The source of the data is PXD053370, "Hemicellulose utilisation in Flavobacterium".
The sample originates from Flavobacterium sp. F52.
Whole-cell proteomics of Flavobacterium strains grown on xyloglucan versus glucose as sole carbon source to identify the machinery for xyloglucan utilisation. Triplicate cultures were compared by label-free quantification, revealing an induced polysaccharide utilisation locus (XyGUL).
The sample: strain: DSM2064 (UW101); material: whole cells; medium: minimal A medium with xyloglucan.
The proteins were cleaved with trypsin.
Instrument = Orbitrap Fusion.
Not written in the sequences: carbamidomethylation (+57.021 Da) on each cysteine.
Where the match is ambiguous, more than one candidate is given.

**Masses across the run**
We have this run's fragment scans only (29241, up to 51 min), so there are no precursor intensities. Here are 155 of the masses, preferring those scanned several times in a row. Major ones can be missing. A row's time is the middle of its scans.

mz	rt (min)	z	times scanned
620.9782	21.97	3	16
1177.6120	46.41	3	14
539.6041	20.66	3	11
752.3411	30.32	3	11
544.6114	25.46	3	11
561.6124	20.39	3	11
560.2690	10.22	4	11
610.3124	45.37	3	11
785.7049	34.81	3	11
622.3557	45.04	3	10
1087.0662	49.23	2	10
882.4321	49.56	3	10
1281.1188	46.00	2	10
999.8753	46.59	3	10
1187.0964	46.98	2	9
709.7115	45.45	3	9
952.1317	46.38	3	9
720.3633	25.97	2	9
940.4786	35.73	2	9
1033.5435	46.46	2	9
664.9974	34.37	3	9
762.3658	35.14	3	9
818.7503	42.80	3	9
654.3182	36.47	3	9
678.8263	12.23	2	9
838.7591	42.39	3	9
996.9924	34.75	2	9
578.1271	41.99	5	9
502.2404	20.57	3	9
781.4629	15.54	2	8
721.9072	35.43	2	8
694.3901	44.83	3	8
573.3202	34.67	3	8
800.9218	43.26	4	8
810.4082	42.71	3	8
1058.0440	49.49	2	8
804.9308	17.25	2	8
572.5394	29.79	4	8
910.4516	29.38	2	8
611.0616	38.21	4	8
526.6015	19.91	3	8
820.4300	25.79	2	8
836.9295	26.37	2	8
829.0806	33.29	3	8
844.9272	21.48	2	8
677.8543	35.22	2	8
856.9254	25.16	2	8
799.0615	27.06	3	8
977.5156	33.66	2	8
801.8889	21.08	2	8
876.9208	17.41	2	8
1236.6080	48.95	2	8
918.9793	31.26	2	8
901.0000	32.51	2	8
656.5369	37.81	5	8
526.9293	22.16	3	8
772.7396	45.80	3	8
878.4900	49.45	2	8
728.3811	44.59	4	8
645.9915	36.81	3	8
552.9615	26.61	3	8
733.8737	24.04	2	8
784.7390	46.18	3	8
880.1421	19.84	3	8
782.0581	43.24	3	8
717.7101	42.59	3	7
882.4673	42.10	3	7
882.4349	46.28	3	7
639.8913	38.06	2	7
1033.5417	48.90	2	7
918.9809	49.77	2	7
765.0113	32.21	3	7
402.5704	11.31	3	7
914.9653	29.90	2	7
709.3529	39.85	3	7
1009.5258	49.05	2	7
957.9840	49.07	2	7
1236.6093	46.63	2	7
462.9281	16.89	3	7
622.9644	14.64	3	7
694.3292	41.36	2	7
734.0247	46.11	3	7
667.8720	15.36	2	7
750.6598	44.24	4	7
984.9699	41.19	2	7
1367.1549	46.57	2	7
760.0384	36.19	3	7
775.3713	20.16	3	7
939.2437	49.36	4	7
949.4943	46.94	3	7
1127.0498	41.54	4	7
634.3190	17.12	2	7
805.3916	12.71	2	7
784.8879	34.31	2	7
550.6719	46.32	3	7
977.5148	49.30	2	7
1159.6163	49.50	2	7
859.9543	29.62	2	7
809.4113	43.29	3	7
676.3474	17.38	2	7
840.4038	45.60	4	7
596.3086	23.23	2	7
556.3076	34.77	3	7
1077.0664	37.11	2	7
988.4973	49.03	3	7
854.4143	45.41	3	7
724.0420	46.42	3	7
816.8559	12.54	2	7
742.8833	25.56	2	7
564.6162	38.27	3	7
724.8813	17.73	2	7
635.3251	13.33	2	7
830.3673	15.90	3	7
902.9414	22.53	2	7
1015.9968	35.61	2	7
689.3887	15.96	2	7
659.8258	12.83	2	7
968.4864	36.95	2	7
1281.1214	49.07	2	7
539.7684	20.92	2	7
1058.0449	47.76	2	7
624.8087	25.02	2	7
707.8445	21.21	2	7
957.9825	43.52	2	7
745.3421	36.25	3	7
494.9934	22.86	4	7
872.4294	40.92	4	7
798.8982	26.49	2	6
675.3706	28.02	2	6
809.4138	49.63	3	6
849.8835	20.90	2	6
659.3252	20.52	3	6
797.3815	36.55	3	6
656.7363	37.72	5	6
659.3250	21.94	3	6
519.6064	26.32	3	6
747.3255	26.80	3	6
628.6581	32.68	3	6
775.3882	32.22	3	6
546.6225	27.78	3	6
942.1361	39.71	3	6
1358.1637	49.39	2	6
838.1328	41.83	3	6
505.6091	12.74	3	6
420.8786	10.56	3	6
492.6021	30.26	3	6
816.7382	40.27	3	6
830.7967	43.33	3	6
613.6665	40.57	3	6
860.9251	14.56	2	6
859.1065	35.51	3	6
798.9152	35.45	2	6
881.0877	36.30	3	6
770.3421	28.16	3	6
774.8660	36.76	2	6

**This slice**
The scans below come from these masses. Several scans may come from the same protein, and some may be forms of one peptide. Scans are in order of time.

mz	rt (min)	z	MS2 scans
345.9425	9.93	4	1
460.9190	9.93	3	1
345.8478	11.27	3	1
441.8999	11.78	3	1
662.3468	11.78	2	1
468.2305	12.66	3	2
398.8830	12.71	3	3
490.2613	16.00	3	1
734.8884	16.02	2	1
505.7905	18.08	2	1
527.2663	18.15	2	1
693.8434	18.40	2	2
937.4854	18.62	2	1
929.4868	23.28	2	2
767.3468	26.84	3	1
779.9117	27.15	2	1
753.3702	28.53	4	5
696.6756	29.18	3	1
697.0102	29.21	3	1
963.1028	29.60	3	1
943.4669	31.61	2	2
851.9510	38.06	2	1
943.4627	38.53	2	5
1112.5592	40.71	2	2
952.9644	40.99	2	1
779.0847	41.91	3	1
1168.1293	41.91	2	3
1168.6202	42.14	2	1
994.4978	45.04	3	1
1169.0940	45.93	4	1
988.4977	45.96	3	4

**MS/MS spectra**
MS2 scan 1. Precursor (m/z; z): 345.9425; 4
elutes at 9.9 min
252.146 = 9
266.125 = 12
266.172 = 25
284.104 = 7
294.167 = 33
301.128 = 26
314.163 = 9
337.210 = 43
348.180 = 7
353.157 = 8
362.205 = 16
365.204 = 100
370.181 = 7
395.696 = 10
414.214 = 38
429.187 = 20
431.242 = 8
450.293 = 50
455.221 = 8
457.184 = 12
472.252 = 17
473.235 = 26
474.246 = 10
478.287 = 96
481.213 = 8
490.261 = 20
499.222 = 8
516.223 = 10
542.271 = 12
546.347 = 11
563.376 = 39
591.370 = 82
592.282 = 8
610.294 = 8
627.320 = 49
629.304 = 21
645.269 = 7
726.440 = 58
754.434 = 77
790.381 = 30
Peak identities: y3 +SQK = 362.21, y4 +Q = 490.26, y5 +H = 627.32, y5^2+ = 314.16, y6 +Y = 790.38, y6^2+ = 395.70, b2 +RH = 294.17, b3 +A = 365.20, b4 +I = 478.29, b5 +L = 591.37, b6 +Y = 754.43, b6^3+ = 252.15, y4-H2O = 472.25, y4-NH3 = 473.24, y5-NH3 = 610.29, b3-NH3 = 348.18, a2 = 266.17, a3 = 337.21, a4 = 450.29, a5 = 563.38, a6 = 726.44, internal-HQ = 266.13, internal-YH = 301.13, internal-HQS = 353.16, internal-LYH = 414.21, internal-YHQ = 429.19, internal-HQSQ = 481.21, internal-LYHQ = 542.27
Candidates, best first:
1. RHAILYHQSQK (99%)

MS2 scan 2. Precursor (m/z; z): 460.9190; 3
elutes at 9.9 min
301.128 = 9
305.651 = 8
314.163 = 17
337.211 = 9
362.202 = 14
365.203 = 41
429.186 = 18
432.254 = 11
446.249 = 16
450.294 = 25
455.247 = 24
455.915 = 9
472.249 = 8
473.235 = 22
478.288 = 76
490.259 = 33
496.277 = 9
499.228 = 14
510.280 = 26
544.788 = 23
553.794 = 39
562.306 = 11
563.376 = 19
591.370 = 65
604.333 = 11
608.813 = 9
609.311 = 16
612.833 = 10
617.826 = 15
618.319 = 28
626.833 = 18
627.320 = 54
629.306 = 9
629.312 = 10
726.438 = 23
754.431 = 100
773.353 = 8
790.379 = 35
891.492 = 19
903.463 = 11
Same neutral mass as scan 1, at another charge and at about the same time. The peaks in common include scan 1's b4, b5, b6, y3, y4, y5, y5^2+ and y6.
Peak identities: y3 +SQK = 362.20, y4 +Q = 490.26, y5 +H = 627.32, y5^2+ = 314.16, y6 +Y = 790.38, y7 +L = 903.46, b3 +RHA = 365.20, b4 +I = 478.29, b5 +L = 591.37, b6 +Y = 754.43, b7 +H = 891.49, b7^2+ = 446.25, b8^2+ +Q = 510.28, b9^2+ +S = 553.79, b10^2+ +Q = 617.83, y4-H2O = 472.25, y4-NH3 = 473.24, y5-H2O = 609.31, y5-NH3^2+ = 305.65, y6-NH3 = 773.35, b9-H2O^2+ = 544.79, b10-H2O^2+ = 608.81, a3 = 337.21, a4 = 450.29, a5 = 563.38, a6 = 726.44, parent-NH3^3+ = 455.25, internal-YH = 301.13, internal-YHQ = 429.19
Candidates, best first:
1. RHAILYHQSQK (99%)

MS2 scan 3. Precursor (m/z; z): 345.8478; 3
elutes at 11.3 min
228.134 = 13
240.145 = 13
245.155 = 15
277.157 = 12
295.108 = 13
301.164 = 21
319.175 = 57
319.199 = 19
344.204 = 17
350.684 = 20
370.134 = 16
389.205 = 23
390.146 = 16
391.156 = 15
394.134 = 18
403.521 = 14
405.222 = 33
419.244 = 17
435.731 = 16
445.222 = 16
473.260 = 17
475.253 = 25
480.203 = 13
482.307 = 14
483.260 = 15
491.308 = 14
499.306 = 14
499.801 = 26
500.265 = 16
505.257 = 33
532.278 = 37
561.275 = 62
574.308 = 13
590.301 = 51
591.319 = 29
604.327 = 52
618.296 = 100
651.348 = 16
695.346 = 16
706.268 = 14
Peak identities: y3 +GSR = 319.18, y5 +GV = 475.25, y6 +G = 532.28, b5 = 561.28, b6 +G = 618.30, y3-H2O = 301.16, y9-H2O^2+ = 435.73, a3 = 405.22, a6 = 590.30
Candidates, best first:
1. FREAGGVGSR (90%)

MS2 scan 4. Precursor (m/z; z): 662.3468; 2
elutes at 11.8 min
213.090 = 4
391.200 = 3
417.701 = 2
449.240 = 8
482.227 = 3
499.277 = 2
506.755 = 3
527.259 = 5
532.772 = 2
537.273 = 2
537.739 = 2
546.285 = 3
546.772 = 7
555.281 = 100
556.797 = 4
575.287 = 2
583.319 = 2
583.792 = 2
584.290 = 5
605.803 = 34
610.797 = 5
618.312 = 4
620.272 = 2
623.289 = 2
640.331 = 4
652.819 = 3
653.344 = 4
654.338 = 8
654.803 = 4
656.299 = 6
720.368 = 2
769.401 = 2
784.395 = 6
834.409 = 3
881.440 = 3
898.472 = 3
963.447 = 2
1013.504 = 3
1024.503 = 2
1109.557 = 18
Peak identities: y4 = 527.26, y5 +E = 656.30, y6 +K = 784.40, y7^2+ +L = 449.24, y8^2+ +D = 506.76, y9 +P = 1109.56, y9^2+ = 555.28, y10^2+ +T = 605.80, y9-H2O^2+ = 546.29, y9-NH3^2+ = 546.77, parent-H2O^2+ = 653.34, internal-PDLKEH = 720.37
Candidates, best first:
1. ITPDLKEHNEK (99%)

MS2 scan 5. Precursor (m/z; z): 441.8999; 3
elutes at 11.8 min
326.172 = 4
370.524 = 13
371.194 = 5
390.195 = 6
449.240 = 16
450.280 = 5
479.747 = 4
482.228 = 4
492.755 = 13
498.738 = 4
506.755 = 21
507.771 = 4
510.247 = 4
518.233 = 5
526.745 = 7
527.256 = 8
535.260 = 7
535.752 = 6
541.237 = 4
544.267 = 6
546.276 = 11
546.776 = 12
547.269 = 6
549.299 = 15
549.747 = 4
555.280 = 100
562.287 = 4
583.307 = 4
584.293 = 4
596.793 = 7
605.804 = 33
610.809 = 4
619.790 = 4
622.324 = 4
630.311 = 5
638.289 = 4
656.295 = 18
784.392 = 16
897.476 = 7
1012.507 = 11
The same neutral mass as scan 4, at another charge and at about the same time. The peaks in common include that scan's y4, y5, y6, y7^2+, y8^2+, y9^2+ and y10^2+.
Peak identities: y3 +NEK = 390.20, y4 +H = 527.26, y5 +E = 656.30, y6 +K = 784.39, y7 +L = 897.48, y7^2+ = 449.24, y8 +D = 1012.51, y8^2+ = 506.76, y9^2+ +P = 555.28, y9^3+ = 370.52, y10^2+ +T = 605.80, y5-H2O = 638.29, y9-H2O^2+ = 546.28, y10-H2O^2+ = 596.79, internal-PDL = 326.17, internal-PDLKE = 583.31, y9-H2O^2+ isotope = 546.78
Candidates, best first:
1. ITPDLKEHNEK (99%)

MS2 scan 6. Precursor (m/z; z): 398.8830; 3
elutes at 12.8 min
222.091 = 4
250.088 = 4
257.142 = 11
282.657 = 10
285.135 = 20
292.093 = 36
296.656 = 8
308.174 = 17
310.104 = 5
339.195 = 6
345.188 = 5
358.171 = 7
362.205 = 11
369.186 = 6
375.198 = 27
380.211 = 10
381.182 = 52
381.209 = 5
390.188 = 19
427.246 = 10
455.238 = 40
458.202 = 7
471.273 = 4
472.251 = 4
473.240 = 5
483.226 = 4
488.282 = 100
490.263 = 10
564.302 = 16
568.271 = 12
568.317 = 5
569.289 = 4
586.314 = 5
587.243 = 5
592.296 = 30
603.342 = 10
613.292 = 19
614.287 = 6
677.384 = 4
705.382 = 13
Peak identities: y3 +TNK = 362.21, y4 +Q = 490.26, y5 +L = 603.34, b2 +HF = 285.14, b4 +IG = 455.24, b5 +H = 592.30, b5^2+ = 296.66, b6 +L = 705.38, y4-H2O = 472.25, y4-NH3 = 473.24, y5-NH3 = 586.31, b3-H2O = 380.21, a2 = 257.14, a4 = 427.25, a5 = 564.30, a6 = 677.38, internal-IGH = 308.17
Candidates, best first:
1. HFIGHLQTNK (99%)

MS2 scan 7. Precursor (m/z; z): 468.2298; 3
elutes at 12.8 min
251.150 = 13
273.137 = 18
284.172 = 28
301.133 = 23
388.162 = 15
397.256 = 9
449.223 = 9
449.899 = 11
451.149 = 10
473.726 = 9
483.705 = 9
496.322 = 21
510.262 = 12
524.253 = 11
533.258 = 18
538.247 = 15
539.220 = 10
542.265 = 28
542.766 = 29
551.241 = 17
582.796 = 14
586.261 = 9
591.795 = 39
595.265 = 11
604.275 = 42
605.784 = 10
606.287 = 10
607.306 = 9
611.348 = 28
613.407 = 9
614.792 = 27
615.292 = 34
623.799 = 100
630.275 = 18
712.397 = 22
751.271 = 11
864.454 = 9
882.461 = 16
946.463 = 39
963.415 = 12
Peak identities: y2 +HK = 284.17, y3 +I = 397.26, y4 +V = 496.32, y5 +D = 611.35, y6 +T = 712.40, y8 +SM[+15.9949] = 946.46, y9^2+ +H = 542.27, y10^2+ +Y = 623.80, y11^3+ +V = 449.22, y8-CH4SO = 882.46, y9-CH4SO^2+ = 510.26, y9-H2O^2+ = 533.26, y10-CH4SO^2+ = 591.80, y10-H2O^2+ = 614.79, internal-IH = 251.15, internal-YHS = 388.16, internal-SM[+15.9949]TD = 451.15, y9^2+ isotope = 542.77, y10-H2O^2+ isotope = 615.29
Candidates, best first:
1. GVYHSM[+15.9949]TDVIHK (99%)

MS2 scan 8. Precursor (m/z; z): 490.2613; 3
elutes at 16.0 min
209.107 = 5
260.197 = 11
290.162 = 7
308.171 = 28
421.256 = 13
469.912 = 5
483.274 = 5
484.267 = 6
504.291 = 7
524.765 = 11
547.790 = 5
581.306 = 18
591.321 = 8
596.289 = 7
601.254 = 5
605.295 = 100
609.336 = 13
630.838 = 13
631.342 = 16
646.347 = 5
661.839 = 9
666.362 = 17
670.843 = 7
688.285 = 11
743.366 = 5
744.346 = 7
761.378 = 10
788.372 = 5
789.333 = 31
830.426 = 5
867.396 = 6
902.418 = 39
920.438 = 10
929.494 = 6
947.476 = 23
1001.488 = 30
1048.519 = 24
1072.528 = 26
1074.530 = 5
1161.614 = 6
Peak identities: y2 +LK = 260.20, y5 +RDD = 646.35, y6 +D = 761.38, y8 +SV = 947.48, y9 +T = 1048.52, y9^2+ = 524.77, y10 +I = 1161.61, y10^2+ = 581.31, y11^2+ +V = 630.84, y12^2+ +A = 666.36, b2 +HA = 209.11, b3 +V = 308.17, b4 +I = 421.26, b6 +TS = 609.34, b10^2+ = 547.79, b11^2+ +D = 605.30, b12^2+ +L = 661.84, y6-H2O = 743.37, y6-NH3 = 744.35, b3-H2O = 290.16, b5-H2O = 504.29, b6-H2O = 591.32, b11-H2O^2+ = 596.29, parent-H2O^3+ = 484.27, y11^2+ isotope = 631.34
Candidates, best first:
1. HAVITSVDRDDLK (70%)
2. HAVITSVDRDDIK (30%)

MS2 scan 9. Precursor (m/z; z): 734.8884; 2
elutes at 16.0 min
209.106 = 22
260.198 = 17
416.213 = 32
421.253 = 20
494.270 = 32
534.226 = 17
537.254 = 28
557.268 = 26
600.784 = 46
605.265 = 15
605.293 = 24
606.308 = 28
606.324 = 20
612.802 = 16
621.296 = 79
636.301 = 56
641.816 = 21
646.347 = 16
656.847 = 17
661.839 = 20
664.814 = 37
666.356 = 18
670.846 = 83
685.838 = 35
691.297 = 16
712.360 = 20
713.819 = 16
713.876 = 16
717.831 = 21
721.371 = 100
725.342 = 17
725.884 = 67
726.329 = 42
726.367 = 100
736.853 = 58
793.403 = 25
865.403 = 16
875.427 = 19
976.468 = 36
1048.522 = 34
Peak identities: y2 +LK = 260.20, y5 +RDD = 646.35, y9 = 1048.52, y12^2+ +AVI = 666.36, b2 +HA = 209.11, b4 +VI = 421.25, b11^2+ = 605.29, b12^2+ +L = 661.84, parent-H2O^2+ = 725.88, parent-NH3^2+ = 726.37
Candidates, best first:
1. HAVITSVDRDDLK (70%)
2. HAVITSVDRDDIK (30%)

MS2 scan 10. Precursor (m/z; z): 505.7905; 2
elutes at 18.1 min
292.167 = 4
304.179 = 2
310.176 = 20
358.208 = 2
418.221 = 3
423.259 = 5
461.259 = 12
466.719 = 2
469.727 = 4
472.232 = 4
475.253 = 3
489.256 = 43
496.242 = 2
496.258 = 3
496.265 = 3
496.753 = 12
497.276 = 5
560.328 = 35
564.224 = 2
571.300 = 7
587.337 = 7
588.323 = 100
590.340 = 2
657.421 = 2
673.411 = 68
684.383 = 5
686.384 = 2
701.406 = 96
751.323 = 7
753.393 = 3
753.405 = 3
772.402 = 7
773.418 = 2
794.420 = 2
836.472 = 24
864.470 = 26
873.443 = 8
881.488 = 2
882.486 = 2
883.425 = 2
Peak identities: y2 +YK = 310.18, y3 +I = 423.26, b2 +RF = 304.18, b3 +N = 418.22, b4 +A = 489.26, b5 +V = 588.32, b6 +I = 701.41, b7 +Y = 864.47, y2-H2O = 292.17, b4-NH3 = 472.23, b5-NH3 = 571.30, b6-NH3 = 684.38, a4 = 461.26, a5 = 560.33, a6 = 673.41, a7 = 836.47, parent-NH3^2+ = 497.28
Candidates, best first:
1. RFNAVIYK (99%)

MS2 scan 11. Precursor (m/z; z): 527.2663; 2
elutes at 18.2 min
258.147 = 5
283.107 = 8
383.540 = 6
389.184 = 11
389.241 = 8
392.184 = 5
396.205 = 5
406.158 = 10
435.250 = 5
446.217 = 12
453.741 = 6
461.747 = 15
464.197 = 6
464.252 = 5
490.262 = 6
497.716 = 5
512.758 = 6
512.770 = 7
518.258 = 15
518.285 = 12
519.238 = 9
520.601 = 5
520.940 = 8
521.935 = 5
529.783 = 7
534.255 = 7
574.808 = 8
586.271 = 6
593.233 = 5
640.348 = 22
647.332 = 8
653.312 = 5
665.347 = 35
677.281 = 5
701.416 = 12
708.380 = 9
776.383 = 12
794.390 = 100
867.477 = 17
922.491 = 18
Peak identities: y3 +IEK = 389.24, y4 +E = 518.29, y5 +F = 665.35, y6 +E = 794.39, y7 +K = 922.49, y7^2+ = 461.75, b3 +MKE = 389.18, y2-H2O = 258.15, y5-H2O = 647.33, y6-H2O = 776.38, parent-H2O^2+ = 518.26, internal-EFE = 406.16, internal-KEFE = 534.26
Candidates, best first:
1. MKEFEIEK (99%)

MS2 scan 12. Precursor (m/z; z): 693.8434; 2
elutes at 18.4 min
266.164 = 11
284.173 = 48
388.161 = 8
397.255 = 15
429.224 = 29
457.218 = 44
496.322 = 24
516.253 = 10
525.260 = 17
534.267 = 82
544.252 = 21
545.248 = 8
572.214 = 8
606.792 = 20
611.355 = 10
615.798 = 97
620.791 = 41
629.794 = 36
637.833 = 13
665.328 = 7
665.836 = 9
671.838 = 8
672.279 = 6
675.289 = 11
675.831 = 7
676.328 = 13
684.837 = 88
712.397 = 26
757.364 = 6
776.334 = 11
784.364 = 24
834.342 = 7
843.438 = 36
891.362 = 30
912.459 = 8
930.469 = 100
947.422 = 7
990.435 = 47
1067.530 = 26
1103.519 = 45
Against scan 7, this peptide measures about 16.00 Da lighter. The peaks in common include that scan's y2, y3, y4, y5 and y6. Shifted by that mass, divided by the ion's charge: scan 7's y8 to 930.47, y9^2+ to 534.27, y10^2+ to 615.80.
Peak identities: y2 +HK = 284.17, y3 +I = 397.26, y4 +V = 496.32, y5 +D = 611.36, y6 +T = 712.40, y7 +M = 843.44, y8 +S = 930.47, y9 +H = 1067.53, y9^2+ = 534.27, y10^2+ +Y = 615.80, y11^2+ +V = 665.33, b4 = 457.22, b5 +S = 544.25, b6 +M = 675.29, b7 +T = 776.33, b8 +D = 891.36, b9 +V = 990.44, b10 +I = 1103.52, b11^2+ +H = 620.79, y8-H2O = 912.46, y9-H2O^2+ = 525.26, y10-H2O^2+ = 606.79, a4 = 429.22, a5 = 516.25, parent-H2O^2+ = 684.84, internal-YHS = 388.16, y11^2+ isotope = 665.84
Candidates, best first:
1. GVYHSMTDVIHK (99%)

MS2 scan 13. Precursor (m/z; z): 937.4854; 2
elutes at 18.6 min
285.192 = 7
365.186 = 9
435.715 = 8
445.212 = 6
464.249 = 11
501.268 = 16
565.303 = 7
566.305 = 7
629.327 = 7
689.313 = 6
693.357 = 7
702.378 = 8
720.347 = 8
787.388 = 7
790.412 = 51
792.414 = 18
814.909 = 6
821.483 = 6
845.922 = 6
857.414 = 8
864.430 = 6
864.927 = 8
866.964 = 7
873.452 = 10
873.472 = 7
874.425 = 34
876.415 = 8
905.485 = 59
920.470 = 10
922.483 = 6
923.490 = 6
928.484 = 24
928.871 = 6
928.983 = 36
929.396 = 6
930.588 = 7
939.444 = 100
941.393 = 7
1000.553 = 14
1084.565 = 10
Peak identities: y3 +M[+15.9949]AK = 365.19, y4 +V = 464.25, y5 +T = 565.30, y7 +GA = 693.36, y8 +P = 790.41, y10 +PL = 1000.55, b3 +GKV = 285.19, b5 +TD = 501.27, b6 +Q = 629.33, b8 +TG = 787.39, b9 +S = 874.43, b11 +PL = 1084.57, b18^2+ = 864.43, b9-NH3 = 857.41, parent-CH4SO^2+ = 905.49, parent-H2O^2+ = 928.48, parent-NH3^2+ = 928.98, b18^2+ isotope = 864.93
Candidates, best first:
1. GKVTDQTGSPLPGATVM[+15.9949]AK (99%)

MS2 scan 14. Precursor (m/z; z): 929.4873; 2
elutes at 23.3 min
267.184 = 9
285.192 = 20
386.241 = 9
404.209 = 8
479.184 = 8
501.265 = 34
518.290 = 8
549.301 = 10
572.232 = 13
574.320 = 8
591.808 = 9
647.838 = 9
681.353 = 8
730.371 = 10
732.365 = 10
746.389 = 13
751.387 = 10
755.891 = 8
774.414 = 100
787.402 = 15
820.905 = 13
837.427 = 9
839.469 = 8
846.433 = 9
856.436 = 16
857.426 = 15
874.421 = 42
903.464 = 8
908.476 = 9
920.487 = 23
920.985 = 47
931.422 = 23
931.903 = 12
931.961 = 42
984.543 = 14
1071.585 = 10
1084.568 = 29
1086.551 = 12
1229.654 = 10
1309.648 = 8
Relative to scan 13, the neutral mass is about 16.00 Da lighter. Shared peaks include that scan's b3, b5, b8, b9 and b11. Moved by the same mass, divided by the ion's charge: scan 13's b18^2+ to 856.44, y5 to 549.30, y8 to 774.41, y10 to 984.54.
Peak identities: y5 = 549.30, y8 +PGA = 774.41, y10 +PL = 984.54, y11 +S = 1071.59, y13 +TG = 1229.65, b3 +GKV = 285.19, b4 +T = 386.24, b5 +D = 501.27, b7 +QT = 730.37, b8 +G = 787.40, b9 +S = 874.42, b11 +PL = 1084.57, b17^2+ = 820.91, b18^2+ +A = 856.44, b3-H2O = 267.18, b16-H2O^2+ = 746.39, a9 = 846.43, parent-H2O^2+ = 920.49, parent-NH3^2+ = 920.99
Candidates, best first:
1. GKVTDQTGSPLPGATVMAK (99%)

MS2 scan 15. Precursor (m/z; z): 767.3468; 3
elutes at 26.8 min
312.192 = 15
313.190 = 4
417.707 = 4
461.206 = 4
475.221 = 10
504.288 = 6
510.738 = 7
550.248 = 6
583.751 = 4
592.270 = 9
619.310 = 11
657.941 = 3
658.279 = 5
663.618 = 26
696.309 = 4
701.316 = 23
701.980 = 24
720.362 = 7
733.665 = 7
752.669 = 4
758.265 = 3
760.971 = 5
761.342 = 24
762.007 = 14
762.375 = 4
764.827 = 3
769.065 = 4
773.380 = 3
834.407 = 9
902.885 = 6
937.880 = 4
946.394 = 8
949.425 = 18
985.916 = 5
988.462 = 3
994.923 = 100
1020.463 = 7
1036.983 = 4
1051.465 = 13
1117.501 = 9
Peak identities: y4 = 504.29, y5 +D = 619.31, y6 +T = 720.36, y7 +N = 834.41, y7^2+ = 417.71, y8 +D = 949.43, y8^2+ = 475.22, y9 +A = 1020.46, y9^2+ = 510.74, y10^2+ +Y = 592.27, y13^2+ +ESE = 764.83, y15^2+ +FE = 902.89, y16^2+ +S = 946.39, y17^2+ +P = 994.92, y17^3+ = 663.62, y18^2+ +L = 1051.47, y18^3+ = 701.32, y19^3+ +P = 733.67, b3 +TPL = 312.19, b9 = 988.46, b10 +E = 1117.50, y10-NH3^2+ = 583.75, y16-NH3^2+ = 937.88, y17-H2O^2+ = 985.92, parent-H2O^3+ = 761.34, internal-PSFE = 461.21
Candidates, best first:
1. TPLPSFEESEYADNTDSNKR (99%)

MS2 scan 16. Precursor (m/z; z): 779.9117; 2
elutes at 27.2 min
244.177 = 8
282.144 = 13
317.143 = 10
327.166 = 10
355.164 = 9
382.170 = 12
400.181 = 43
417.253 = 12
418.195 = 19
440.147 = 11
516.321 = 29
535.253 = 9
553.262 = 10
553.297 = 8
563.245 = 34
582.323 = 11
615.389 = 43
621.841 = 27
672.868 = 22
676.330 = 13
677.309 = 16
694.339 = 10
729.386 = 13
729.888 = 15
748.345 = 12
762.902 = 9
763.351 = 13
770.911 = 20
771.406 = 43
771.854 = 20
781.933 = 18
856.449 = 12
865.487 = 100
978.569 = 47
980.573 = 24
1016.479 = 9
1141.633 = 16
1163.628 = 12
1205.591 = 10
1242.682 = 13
Peak identities: y3 +NKR = 417.25, y4 +V = 516.32, y5 +V = 615.39, y7 +SY = 865.49, y8 +L = 978.57, y9 +Y = 1141.63, y10 +T = 1242.68, y10^2+ = 621.84, y12^2+ +NT = 729.39, b3 +TNT = 317.14, b4 +T = 418.20, b6 +YL = 694.34, b4-H2O = 400.18, b5-H2O = 563.25, b6-H2O = 676.33, b6-NH3 = 677.31, b7-H2O = 763.35, parent-H2O^2+ = 770.91, parent-NH3^2+ = 771.41, y12^2+ isotope = 729.89
Candidates, best first:
1. TNTTYLSYVVNKR (99%)

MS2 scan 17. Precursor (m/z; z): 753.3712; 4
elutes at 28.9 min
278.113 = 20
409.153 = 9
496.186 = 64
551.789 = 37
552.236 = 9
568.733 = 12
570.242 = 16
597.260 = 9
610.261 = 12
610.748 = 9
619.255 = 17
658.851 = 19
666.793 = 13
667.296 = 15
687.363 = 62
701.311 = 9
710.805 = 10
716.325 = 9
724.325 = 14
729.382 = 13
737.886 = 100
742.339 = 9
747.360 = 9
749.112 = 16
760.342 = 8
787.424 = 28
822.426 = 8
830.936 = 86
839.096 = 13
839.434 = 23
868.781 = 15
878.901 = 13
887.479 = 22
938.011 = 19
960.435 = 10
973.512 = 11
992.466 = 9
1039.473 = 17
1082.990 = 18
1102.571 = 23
Peak identities: no assignments
Candidates, best first: not identified

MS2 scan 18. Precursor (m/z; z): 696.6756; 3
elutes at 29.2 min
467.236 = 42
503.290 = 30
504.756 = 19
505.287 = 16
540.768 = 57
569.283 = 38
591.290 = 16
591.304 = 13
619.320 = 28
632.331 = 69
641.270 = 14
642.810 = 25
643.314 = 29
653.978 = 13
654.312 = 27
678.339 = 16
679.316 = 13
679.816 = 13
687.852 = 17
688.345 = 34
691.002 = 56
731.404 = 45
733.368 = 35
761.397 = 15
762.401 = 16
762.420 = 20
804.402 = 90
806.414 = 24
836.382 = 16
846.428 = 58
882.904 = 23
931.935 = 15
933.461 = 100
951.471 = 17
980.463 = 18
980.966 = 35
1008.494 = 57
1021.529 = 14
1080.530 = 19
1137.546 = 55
Peak identities: y4 = 503.29, y5 +E = 632.33, y6 +V = 731.40, y7 +D = 846.43, y8 +S = 933.46, y8^2+ = 467.24, y9 +F = 1080.53, y9^2+ = 540.77, y10 +G = 1137.55, y10^2+ = 569.28, y11^2+ +F = 642.81, y12^2+ +A = 678.34, y16^2+ = 931.94, y17^2+ +P = 980.46, y17^3+ = 653.98, b5 = 619.32, b6 +N = 733.37, b7 +A = 804.40, b8 +F = 951.47, b9 +G = 1008.49, b9^2+ = 504.76, b12^2+ +FSD = 679.32, parent-NH3^3+ = 691.00, y11^2+ isotope = 643.31, y17^3+ isotope = 654.31, b12^2+ isotope = 679.82, y17^2+ isotope = 980.97
Candidates, best first:
1. KPVYMNAFGFSDVENNKK (99%)

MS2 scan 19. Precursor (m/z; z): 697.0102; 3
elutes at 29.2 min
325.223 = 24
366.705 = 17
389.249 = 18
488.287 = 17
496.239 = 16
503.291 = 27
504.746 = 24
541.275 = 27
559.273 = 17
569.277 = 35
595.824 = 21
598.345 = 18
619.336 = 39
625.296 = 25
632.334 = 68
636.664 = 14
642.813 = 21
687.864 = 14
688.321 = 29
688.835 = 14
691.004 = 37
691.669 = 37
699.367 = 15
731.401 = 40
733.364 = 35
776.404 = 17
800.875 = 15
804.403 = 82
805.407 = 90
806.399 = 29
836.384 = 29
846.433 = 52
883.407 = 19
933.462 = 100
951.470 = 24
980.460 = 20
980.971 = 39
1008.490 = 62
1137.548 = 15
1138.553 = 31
Peak identities: y3 +NKK = 389.25, y4 +N = 503.29, y5 +E = 632.33, y6 +V = 731.40, y7 +D = 846.43, y8 +S = 933.46, y10 +GF = 1137.55, y10^2+ = 569.28, y11^2+ +F = 642.81, y14^2+ +MNA = 800.88, y17^2+ +PVY = 980.46, b3 +KPV = 325.22, b4 +Y = 488.29, b6 +MN = 733.36, b7 +A = 804.40, b8 +F = 951.47, b9 +G = 1008.49, b9^2+ = 504.75, b9-NH3^2+ = 496.24, a7 = 776.40, parent-NH3^3+ = 691.00, b7 isotope = 805.41, y10 isotope = 1138.55
Candidates, best first:
1. KPVYMNAFGFSDVENNKK with an M+1 precursor (99%)

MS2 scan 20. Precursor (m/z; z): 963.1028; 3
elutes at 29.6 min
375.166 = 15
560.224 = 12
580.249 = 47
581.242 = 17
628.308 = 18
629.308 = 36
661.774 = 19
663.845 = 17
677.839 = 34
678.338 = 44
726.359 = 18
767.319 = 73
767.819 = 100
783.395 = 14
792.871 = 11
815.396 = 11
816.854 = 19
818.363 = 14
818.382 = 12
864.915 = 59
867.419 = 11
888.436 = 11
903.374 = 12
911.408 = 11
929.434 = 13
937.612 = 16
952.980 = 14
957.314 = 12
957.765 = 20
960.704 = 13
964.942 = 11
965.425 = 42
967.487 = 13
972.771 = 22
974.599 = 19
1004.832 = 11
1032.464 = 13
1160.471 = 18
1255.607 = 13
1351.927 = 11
Peak identities: y7 = 818.36, y10^2+ +PED = 580.25, y11^2+ +Y = 661.77, y13^2+ +PN = 767.32, y14^2+ +V = 816.85, b12 = 1255.61, b12^2+ = 628.31, b13^2+ +V = 677.84, b14^2+ +P = 726.36, b15^2+ +N = 783.40, b16^2+ +Y = 864.92, internal-PNY = 375.17, b13^2+ isotope = 678.34, y13^2+ isotope = 767.82
Candidates, best first:
1. AAIAELQSHGYNVPNYPEDPQN[+0.9840]DSEK (40%)
2. AAIAELQSHGYNVPNYPEDPQ[+0.9840]NDSEK (5%)

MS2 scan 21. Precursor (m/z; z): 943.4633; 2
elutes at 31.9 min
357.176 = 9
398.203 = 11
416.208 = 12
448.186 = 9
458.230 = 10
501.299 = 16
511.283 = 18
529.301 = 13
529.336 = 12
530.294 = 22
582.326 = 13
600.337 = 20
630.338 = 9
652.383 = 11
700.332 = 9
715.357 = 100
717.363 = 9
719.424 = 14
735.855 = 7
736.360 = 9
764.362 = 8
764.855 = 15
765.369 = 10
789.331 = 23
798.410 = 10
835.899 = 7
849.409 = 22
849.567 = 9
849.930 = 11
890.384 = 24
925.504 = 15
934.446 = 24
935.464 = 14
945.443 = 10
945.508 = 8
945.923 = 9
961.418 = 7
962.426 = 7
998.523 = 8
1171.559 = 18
Peak identities: no assignments
Candidates, best first: no confident match

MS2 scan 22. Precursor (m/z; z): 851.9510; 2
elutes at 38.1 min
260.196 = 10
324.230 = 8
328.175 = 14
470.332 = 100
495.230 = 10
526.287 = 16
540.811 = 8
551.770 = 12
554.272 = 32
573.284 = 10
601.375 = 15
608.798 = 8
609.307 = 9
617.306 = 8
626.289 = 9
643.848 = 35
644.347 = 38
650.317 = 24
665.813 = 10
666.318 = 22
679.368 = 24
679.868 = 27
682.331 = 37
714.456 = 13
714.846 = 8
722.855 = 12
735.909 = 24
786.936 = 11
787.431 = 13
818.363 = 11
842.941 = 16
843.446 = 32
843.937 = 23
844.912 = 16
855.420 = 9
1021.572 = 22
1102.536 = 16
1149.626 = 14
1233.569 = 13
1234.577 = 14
Peak identities: y2 +LK = 260.20, y4 +PL = 470.33, y5 +M = 601.38, y6 +L = 714.46, y9 +GSY = 1021.57, y10 +Q = 1149.63, y11^2+ +H = 643.85, y12^2+ +A = 679.37, y13^2+ +L = 735.91, b5 = 554.27, b6 +Q = 682.33, b9^2+ +GSY = 495.23, b10 +L = 1102.54, b10^2+ = 551.77, b11 +M = 1233.57, b12^2+ +P = 665.81, parent-H2O^2+ = 842.94, parent-NH3^2+ = 843.45, y11^2+ isotope = 644.35, y12^2+ isotope = 679.87, b11 isotope = 1234.58
Candidates, best first:
1. MTLAHQGSYLMPLLK (99%)

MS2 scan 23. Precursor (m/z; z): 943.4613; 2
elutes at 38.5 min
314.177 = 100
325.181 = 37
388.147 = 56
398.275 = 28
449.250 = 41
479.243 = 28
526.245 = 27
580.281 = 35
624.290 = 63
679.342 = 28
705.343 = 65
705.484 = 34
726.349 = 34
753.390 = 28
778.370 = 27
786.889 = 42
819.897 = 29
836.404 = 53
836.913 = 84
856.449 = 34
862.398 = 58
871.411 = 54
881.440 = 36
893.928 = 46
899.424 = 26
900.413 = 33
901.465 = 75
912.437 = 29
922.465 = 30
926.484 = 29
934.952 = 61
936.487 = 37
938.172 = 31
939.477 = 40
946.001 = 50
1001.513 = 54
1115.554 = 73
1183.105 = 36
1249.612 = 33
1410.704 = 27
Peak identities: y8 = 1001.51, y9 +N = 1115.55, y11^2+ +FF = 705.34, y12^2+ +Y = 786.89, y13^2+ +V = 836.40, y14^2+ +D = 893.93, b5 = 624.29, y12-NH3^2+ = 778.37, parent-NH3^2+ = 934.95, y13^2+ isotope = 836.91
Candidates, best first:
1. VDVYFFNTHQFINNK (99%)

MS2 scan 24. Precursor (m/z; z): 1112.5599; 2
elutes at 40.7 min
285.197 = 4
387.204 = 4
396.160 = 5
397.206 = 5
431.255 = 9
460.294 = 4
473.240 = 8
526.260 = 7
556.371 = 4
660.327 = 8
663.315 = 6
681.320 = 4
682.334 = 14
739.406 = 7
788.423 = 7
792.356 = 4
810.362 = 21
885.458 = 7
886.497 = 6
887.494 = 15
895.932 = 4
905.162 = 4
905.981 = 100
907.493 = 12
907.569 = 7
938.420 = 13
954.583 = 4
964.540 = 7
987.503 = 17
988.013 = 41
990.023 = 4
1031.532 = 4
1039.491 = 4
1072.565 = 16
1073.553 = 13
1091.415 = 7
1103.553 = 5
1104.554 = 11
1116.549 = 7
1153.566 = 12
Peak identities: no assignments
Candidates, best first: none found

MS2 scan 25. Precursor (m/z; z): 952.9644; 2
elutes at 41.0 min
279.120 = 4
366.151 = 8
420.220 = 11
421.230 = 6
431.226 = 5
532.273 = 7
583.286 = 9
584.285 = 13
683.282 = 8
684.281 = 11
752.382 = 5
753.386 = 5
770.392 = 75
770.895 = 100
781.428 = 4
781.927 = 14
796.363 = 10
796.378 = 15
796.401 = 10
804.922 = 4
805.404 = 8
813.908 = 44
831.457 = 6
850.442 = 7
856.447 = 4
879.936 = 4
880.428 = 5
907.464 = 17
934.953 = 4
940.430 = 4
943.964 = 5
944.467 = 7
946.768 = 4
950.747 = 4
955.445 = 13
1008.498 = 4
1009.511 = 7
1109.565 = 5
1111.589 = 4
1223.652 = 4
Peak identities: y3 +WSK = 420.22, y4 +Y = 583.29, y6 +GI = 753.39, y7 +P = 850.44, y8 +G = 907.46, y9 +T = 1008.50, y10 +T = 1109.57, y14^2+ = 770.39, y15^2+ +S = 813.91, b2 +FM = 279.12, b3 +S = 366.15, b6 +PGY = 683.28, b7 +L = 796.36, y15-H2O^2+ = 804.92, y15-NH3^2+ = 805.40, parent-H2O^2+ = 943.96, parent-NH3^2+ = 944.47, internal-PGYL = 431.23, internal-PGYLT = 532.27, y14^2+ isotope = 770.90
Candidates, best first:
1. FMSPGYLTTGPGIYWSK (99%)

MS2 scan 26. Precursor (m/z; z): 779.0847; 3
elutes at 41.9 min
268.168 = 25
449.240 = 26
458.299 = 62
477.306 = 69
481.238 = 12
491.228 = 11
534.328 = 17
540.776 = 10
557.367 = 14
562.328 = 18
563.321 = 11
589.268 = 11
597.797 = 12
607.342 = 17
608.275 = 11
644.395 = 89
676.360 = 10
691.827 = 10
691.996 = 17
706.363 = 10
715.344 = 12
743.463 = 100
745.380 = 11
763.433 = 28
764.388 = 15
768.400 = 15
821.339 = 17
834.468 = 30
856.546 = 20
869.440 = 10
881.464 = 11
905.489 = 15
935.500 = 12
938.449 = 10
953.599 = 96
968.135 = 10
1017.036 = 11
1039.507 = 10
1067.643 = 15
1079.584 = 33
Peak identities: y4 = 458.30, y5 +V = 557.37, y6 +S = 644.40, y7 +V = 743.46, y8 +I = 856.55, y9 +P = 953.60, y9^2+ = 477.31, y10 +N = 1067.64, y10^2+ = 534.33, b4 = 449.24, b5 +I = 562.33, b6 +N = 676.36, b9 +SEF = 1039.51, y17-NH3^2+ = 935.50, y18-NH3^2+ = 1017.04, b3-H2O = 268.17, b7-H2O = 745.38
Candidates, best first:
1. ATLYINSEFTQNPIVSVPTLK (99%)

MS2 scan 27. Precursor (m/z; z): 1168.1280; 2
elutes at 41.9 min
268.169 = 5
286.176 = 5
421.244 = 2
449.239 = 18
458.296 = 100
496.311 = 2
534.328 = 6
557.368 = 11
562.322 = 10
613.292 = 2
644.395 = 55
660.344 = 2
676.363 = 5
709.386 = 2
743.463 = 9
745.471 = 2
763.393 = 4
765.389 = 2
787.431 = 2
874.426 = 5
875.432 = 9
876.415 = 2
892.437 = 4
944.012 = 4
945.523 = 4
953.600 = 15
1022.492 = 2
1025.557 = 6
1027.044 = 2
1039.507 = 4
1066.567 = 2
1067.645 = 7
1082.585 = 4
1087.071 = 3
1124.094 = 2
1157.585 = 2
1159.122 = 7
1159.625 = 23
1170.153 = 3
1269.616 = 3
Same neutral mass as scan 26, at another charge and at about the same time. The peaks in common include scan 26's b9, y4, y5, y6, y7, y9, y10 and y10^2+.
Peak identities: y4 = 458.30, y5 +V = 557.37, y6 +S = 644.40, y7 +V = 743.46, y9 +PI = 953.60, y10 +N = 1067.65, y10^2+ = 534.33, y17^2+ = 944.01, b3 +ATL = 286.18, b4 +Y = 449.24, b5 +I = 562.32, b6 +N = 676.36, b7 +S = 763.39, b8 +E = 892.44, b9 +F = 1039.51, y20-NH3^2+ = 1124.09, b3-H2O = 268.17, b8-H2O = 874.43, a4 = 421.24, parent-H2O^2+ = 1159.12, parent-NH3^2+ = 1159.63, internal-PIVSV = 496.31
Candidates, best first:
1. ATLYINSEFTQNPIVSVPTLK (99%)

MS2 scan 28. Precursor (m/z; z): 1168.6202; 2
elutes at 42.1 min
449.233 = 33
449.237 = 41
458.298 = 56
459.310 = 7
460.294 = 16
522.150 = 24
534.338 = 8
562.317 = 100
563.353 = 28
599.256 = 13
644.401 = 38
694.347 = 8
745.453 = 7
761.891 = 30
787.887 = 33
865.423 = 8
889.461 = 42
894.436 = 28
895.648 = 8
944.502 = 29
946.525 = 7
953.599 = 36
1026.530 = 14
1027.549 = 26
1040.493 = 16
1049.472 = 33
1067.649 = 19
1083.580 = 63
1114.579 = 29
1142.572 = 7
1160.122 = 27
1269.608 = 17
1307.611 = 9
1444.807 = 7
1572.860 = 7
Against scan 27, the neutral mass is about 0.98 Da heavier. Shared peaks include that scan's b4, b5, y4, y6, y9 and y10. Shifted by that mass, divided by the ion's charge: that scan's b9 to 1040.49, y17^2+ to 944.50.
Peak identities: y4 = 458.30, y6 +SV = 644.40, y9 +PIV = 953.60, y10 +N = 1067.65, y14 = 1572.86, y17^2+ +IN[+0.9840]S = 944.50, b4 = 449.24, b5 +I = 562.32, b9 = 1040.49, b11 +TQ = 1269.61, parent-NH3^2+ = 1160.12
Candidates, best first:
1. ATLYIN[+0.9840]SEFTQNPIVSVPTLK (85%)

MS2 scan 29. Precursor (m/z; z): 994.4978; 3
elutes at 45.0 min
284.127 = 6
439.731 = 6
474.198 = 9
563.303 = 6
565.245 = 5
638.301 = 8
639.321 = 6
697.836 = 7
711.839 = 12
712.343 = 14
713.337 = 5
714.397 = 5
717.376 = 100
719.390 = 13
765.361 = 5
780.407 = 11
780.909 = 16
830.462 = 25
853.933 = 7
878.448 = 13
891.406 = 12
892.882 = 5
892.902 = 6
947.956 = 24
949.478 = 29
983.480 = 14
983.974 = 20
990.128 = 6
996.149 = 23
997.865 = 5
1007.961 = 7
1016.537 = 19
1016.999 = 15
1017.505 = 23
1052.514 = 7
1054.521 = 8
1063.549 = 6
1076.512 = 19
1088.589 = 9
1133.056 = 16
Peak identities: y5 = 563.30, y7 +PG = 717.38, y8 +L = 830.46, y9 +W = 1016.54, y14^2+ = 780.41, y15^2+ +F = 853.93, y18^2+ +PND = 1017.00, y19^2+ +A = 1052.51, b5 = 565.25, b7 +TV = 765.36, b8 +I = 878.45, b8^2+ = 439.73, b9 +A = 949.48, b12^2+ +PND = 638.30, b13^2+ +F = 711.84, b16^2+ +PDF = 891.41, b17^2+ +L = 947.96, b18^2+ +A = 983.48, b19^2+ +W = 1076.51, b20^2+ +L = 1133.06, internal-PNDF = 474.20, b13^2+ isotope = 712.34, y14^2+ isotope = 780.91, b18^2+ isotope = 983.97, y18^2+ isotope = 1017.51
Candidates, best first:
1. NNHQATVIAPNDFPDFLAWLPGSETVK (90%)

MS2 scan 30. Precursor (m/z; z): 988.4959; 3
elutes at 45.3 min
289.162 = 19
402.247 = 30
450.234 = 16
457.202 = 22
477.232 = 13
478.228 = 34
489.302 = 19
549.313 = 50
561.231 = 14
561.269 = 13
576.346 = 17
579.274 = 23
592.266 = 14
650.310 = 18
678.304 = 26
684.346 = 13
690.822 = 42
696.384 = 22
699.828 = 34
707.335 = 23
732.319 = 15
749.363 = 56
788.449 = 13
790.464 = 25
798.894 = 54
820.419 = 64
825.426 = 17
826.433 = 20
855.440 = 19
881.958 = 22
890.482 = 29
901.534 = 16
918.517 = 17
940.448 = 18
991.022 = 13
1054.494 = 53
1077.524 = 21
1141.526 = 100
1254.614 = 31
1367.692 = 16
Peak identities: y2 +NR = 289.16, y3 +L = 402.25, y4 +F = 549.31, y5 +F = 696.38, y6 +E = 825.43, y7 +D = 940.45, y8 +N = 1054.49, y9 +S = 1141.53, y10 +L = 1254.61, y11 +L = 1367.69, y11^2+ = 684.35, b4 = 478.23, b5 +T = 579.27, b6 +A = 650.31, b7 +G = 707.34, b8 +I = 820.42, b11 +GEA = 1077.52, b5-H2O = 561.27, a4 = 450.23
Candidates, best first:
1. YTNVTAGIGEAYTGVVLLSNDEFFLNR (99%)

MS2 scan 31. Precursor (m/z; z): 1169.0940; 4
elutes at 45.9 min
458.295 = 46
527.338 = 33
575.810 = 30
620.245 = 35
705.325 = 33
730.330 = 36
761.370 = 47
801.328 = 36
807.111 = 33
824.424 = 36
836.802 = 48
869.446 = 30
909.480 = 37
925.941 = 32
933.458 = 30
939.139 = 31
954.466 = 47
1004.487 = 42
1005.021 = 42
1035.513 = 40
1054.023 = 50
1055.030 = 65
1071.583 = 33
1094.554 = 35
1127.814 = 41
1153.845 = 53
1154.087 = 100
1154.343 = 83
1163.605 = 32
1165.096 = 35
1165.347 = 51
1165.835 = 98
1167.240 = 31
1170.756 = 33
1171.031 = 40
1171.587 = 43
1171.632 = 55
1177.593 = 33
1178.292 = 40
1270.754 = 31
Peak identities: no assignments
Candidates, best first: not identified

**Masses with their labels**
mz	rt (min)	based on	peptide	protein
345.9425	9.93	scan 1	RHAILYHQSQK	-
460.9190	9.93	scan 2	RHAILYHQSQK	-
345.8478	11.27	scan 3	FREAGGVGSR	-
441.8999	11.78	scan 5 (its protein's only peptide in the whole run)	ITPDLKEHNEK	Uncharacterized protein (A0AAC9D1N4) (rests on one peptide)
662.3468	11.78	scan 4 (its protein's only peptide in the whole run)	ITPDLKEHNEK	Uncharacterized protein (A0AAC9D1N4) (rests on one peptide)
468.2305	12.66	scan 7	GVYHSM[+15.9949]TDVIHK	Bifunctional aconitate hydratase 2/2-methylisocitrate dehydratase (A0A444W1I3)
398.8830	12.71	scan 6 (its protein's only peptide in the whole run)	HFIGHLQTNK	Pyridoxal phosphate homeostasis protein (A0AA94EZJ2) (rests on one peptide)
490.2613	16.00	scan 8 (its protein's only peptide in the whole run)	HAVITSVDRDDLK (I or L uncertain)	lipA (rests on one peptide)
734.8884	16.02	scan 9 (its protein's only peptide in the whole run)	HAVITSVDRDDLK (I or L uncertain)	lipA (rests on one peptide)
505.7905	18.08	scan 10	RFNAVIYK	-
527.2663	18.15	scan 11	MKEFEIEK	-
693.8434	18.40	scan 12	GVYHSMTDVIHK	Bifunctional aconitate hydratase 2/2-methylisocitrate dehydratase (A0A444W1I3)
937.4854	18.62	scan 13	GKVTDQTGSPLPGATVM[+15.9949]AK	-
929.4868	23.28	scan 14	GKVTDQTGSPLPGATVMAK	-
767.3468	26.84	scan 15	TPLPSFEESEYADNTDSNKR	-
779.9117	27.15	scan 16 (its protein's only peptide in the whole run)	TNTTYLSYVVNKR	Tetratricopeptide repeat-containing protein (A0ABY0L8H5) (rests on one peptide)
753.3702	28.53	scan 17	unassigned	-
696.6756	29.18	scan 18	KPVYMNAFGFSDVENNKK	-
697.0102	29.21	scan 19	KPVYMNAFGFSDVENNKK with an M+1 precursor	-
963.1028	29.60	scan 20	AAIAELQSHGYNVPNYPEDPQN[+0.9840]DSEK (only a guess)	-
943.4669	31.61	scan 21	unassigned	-
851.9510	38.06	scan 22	MTLAHQGSYLMPLLK	-
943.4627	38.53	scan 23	VDVYFFNTHQFINNK	-
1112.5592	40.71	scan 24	unassigned	-
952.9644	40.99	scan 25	FMSPGYLTTGPGIYWSK	DUF3078 domain containing protein (A0A444W2J4)
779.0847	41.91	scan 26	ATLYINSEFTQNPIVSVPTLK	-
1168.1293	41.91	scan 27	ATLYINSEFTQNPIVSVPTLK	-
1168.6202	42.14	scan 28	ATLYIN[+0.9840]SEFTQNPIVSVPTLK	-
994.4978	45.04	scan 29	NNHQATVIAPNDFPDFLAWLPGSETVK	-
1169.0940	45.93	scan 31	unassigned	-
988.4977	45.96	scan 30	YTNVTAGIGEAYTGVVLLSNDEFFLNR	-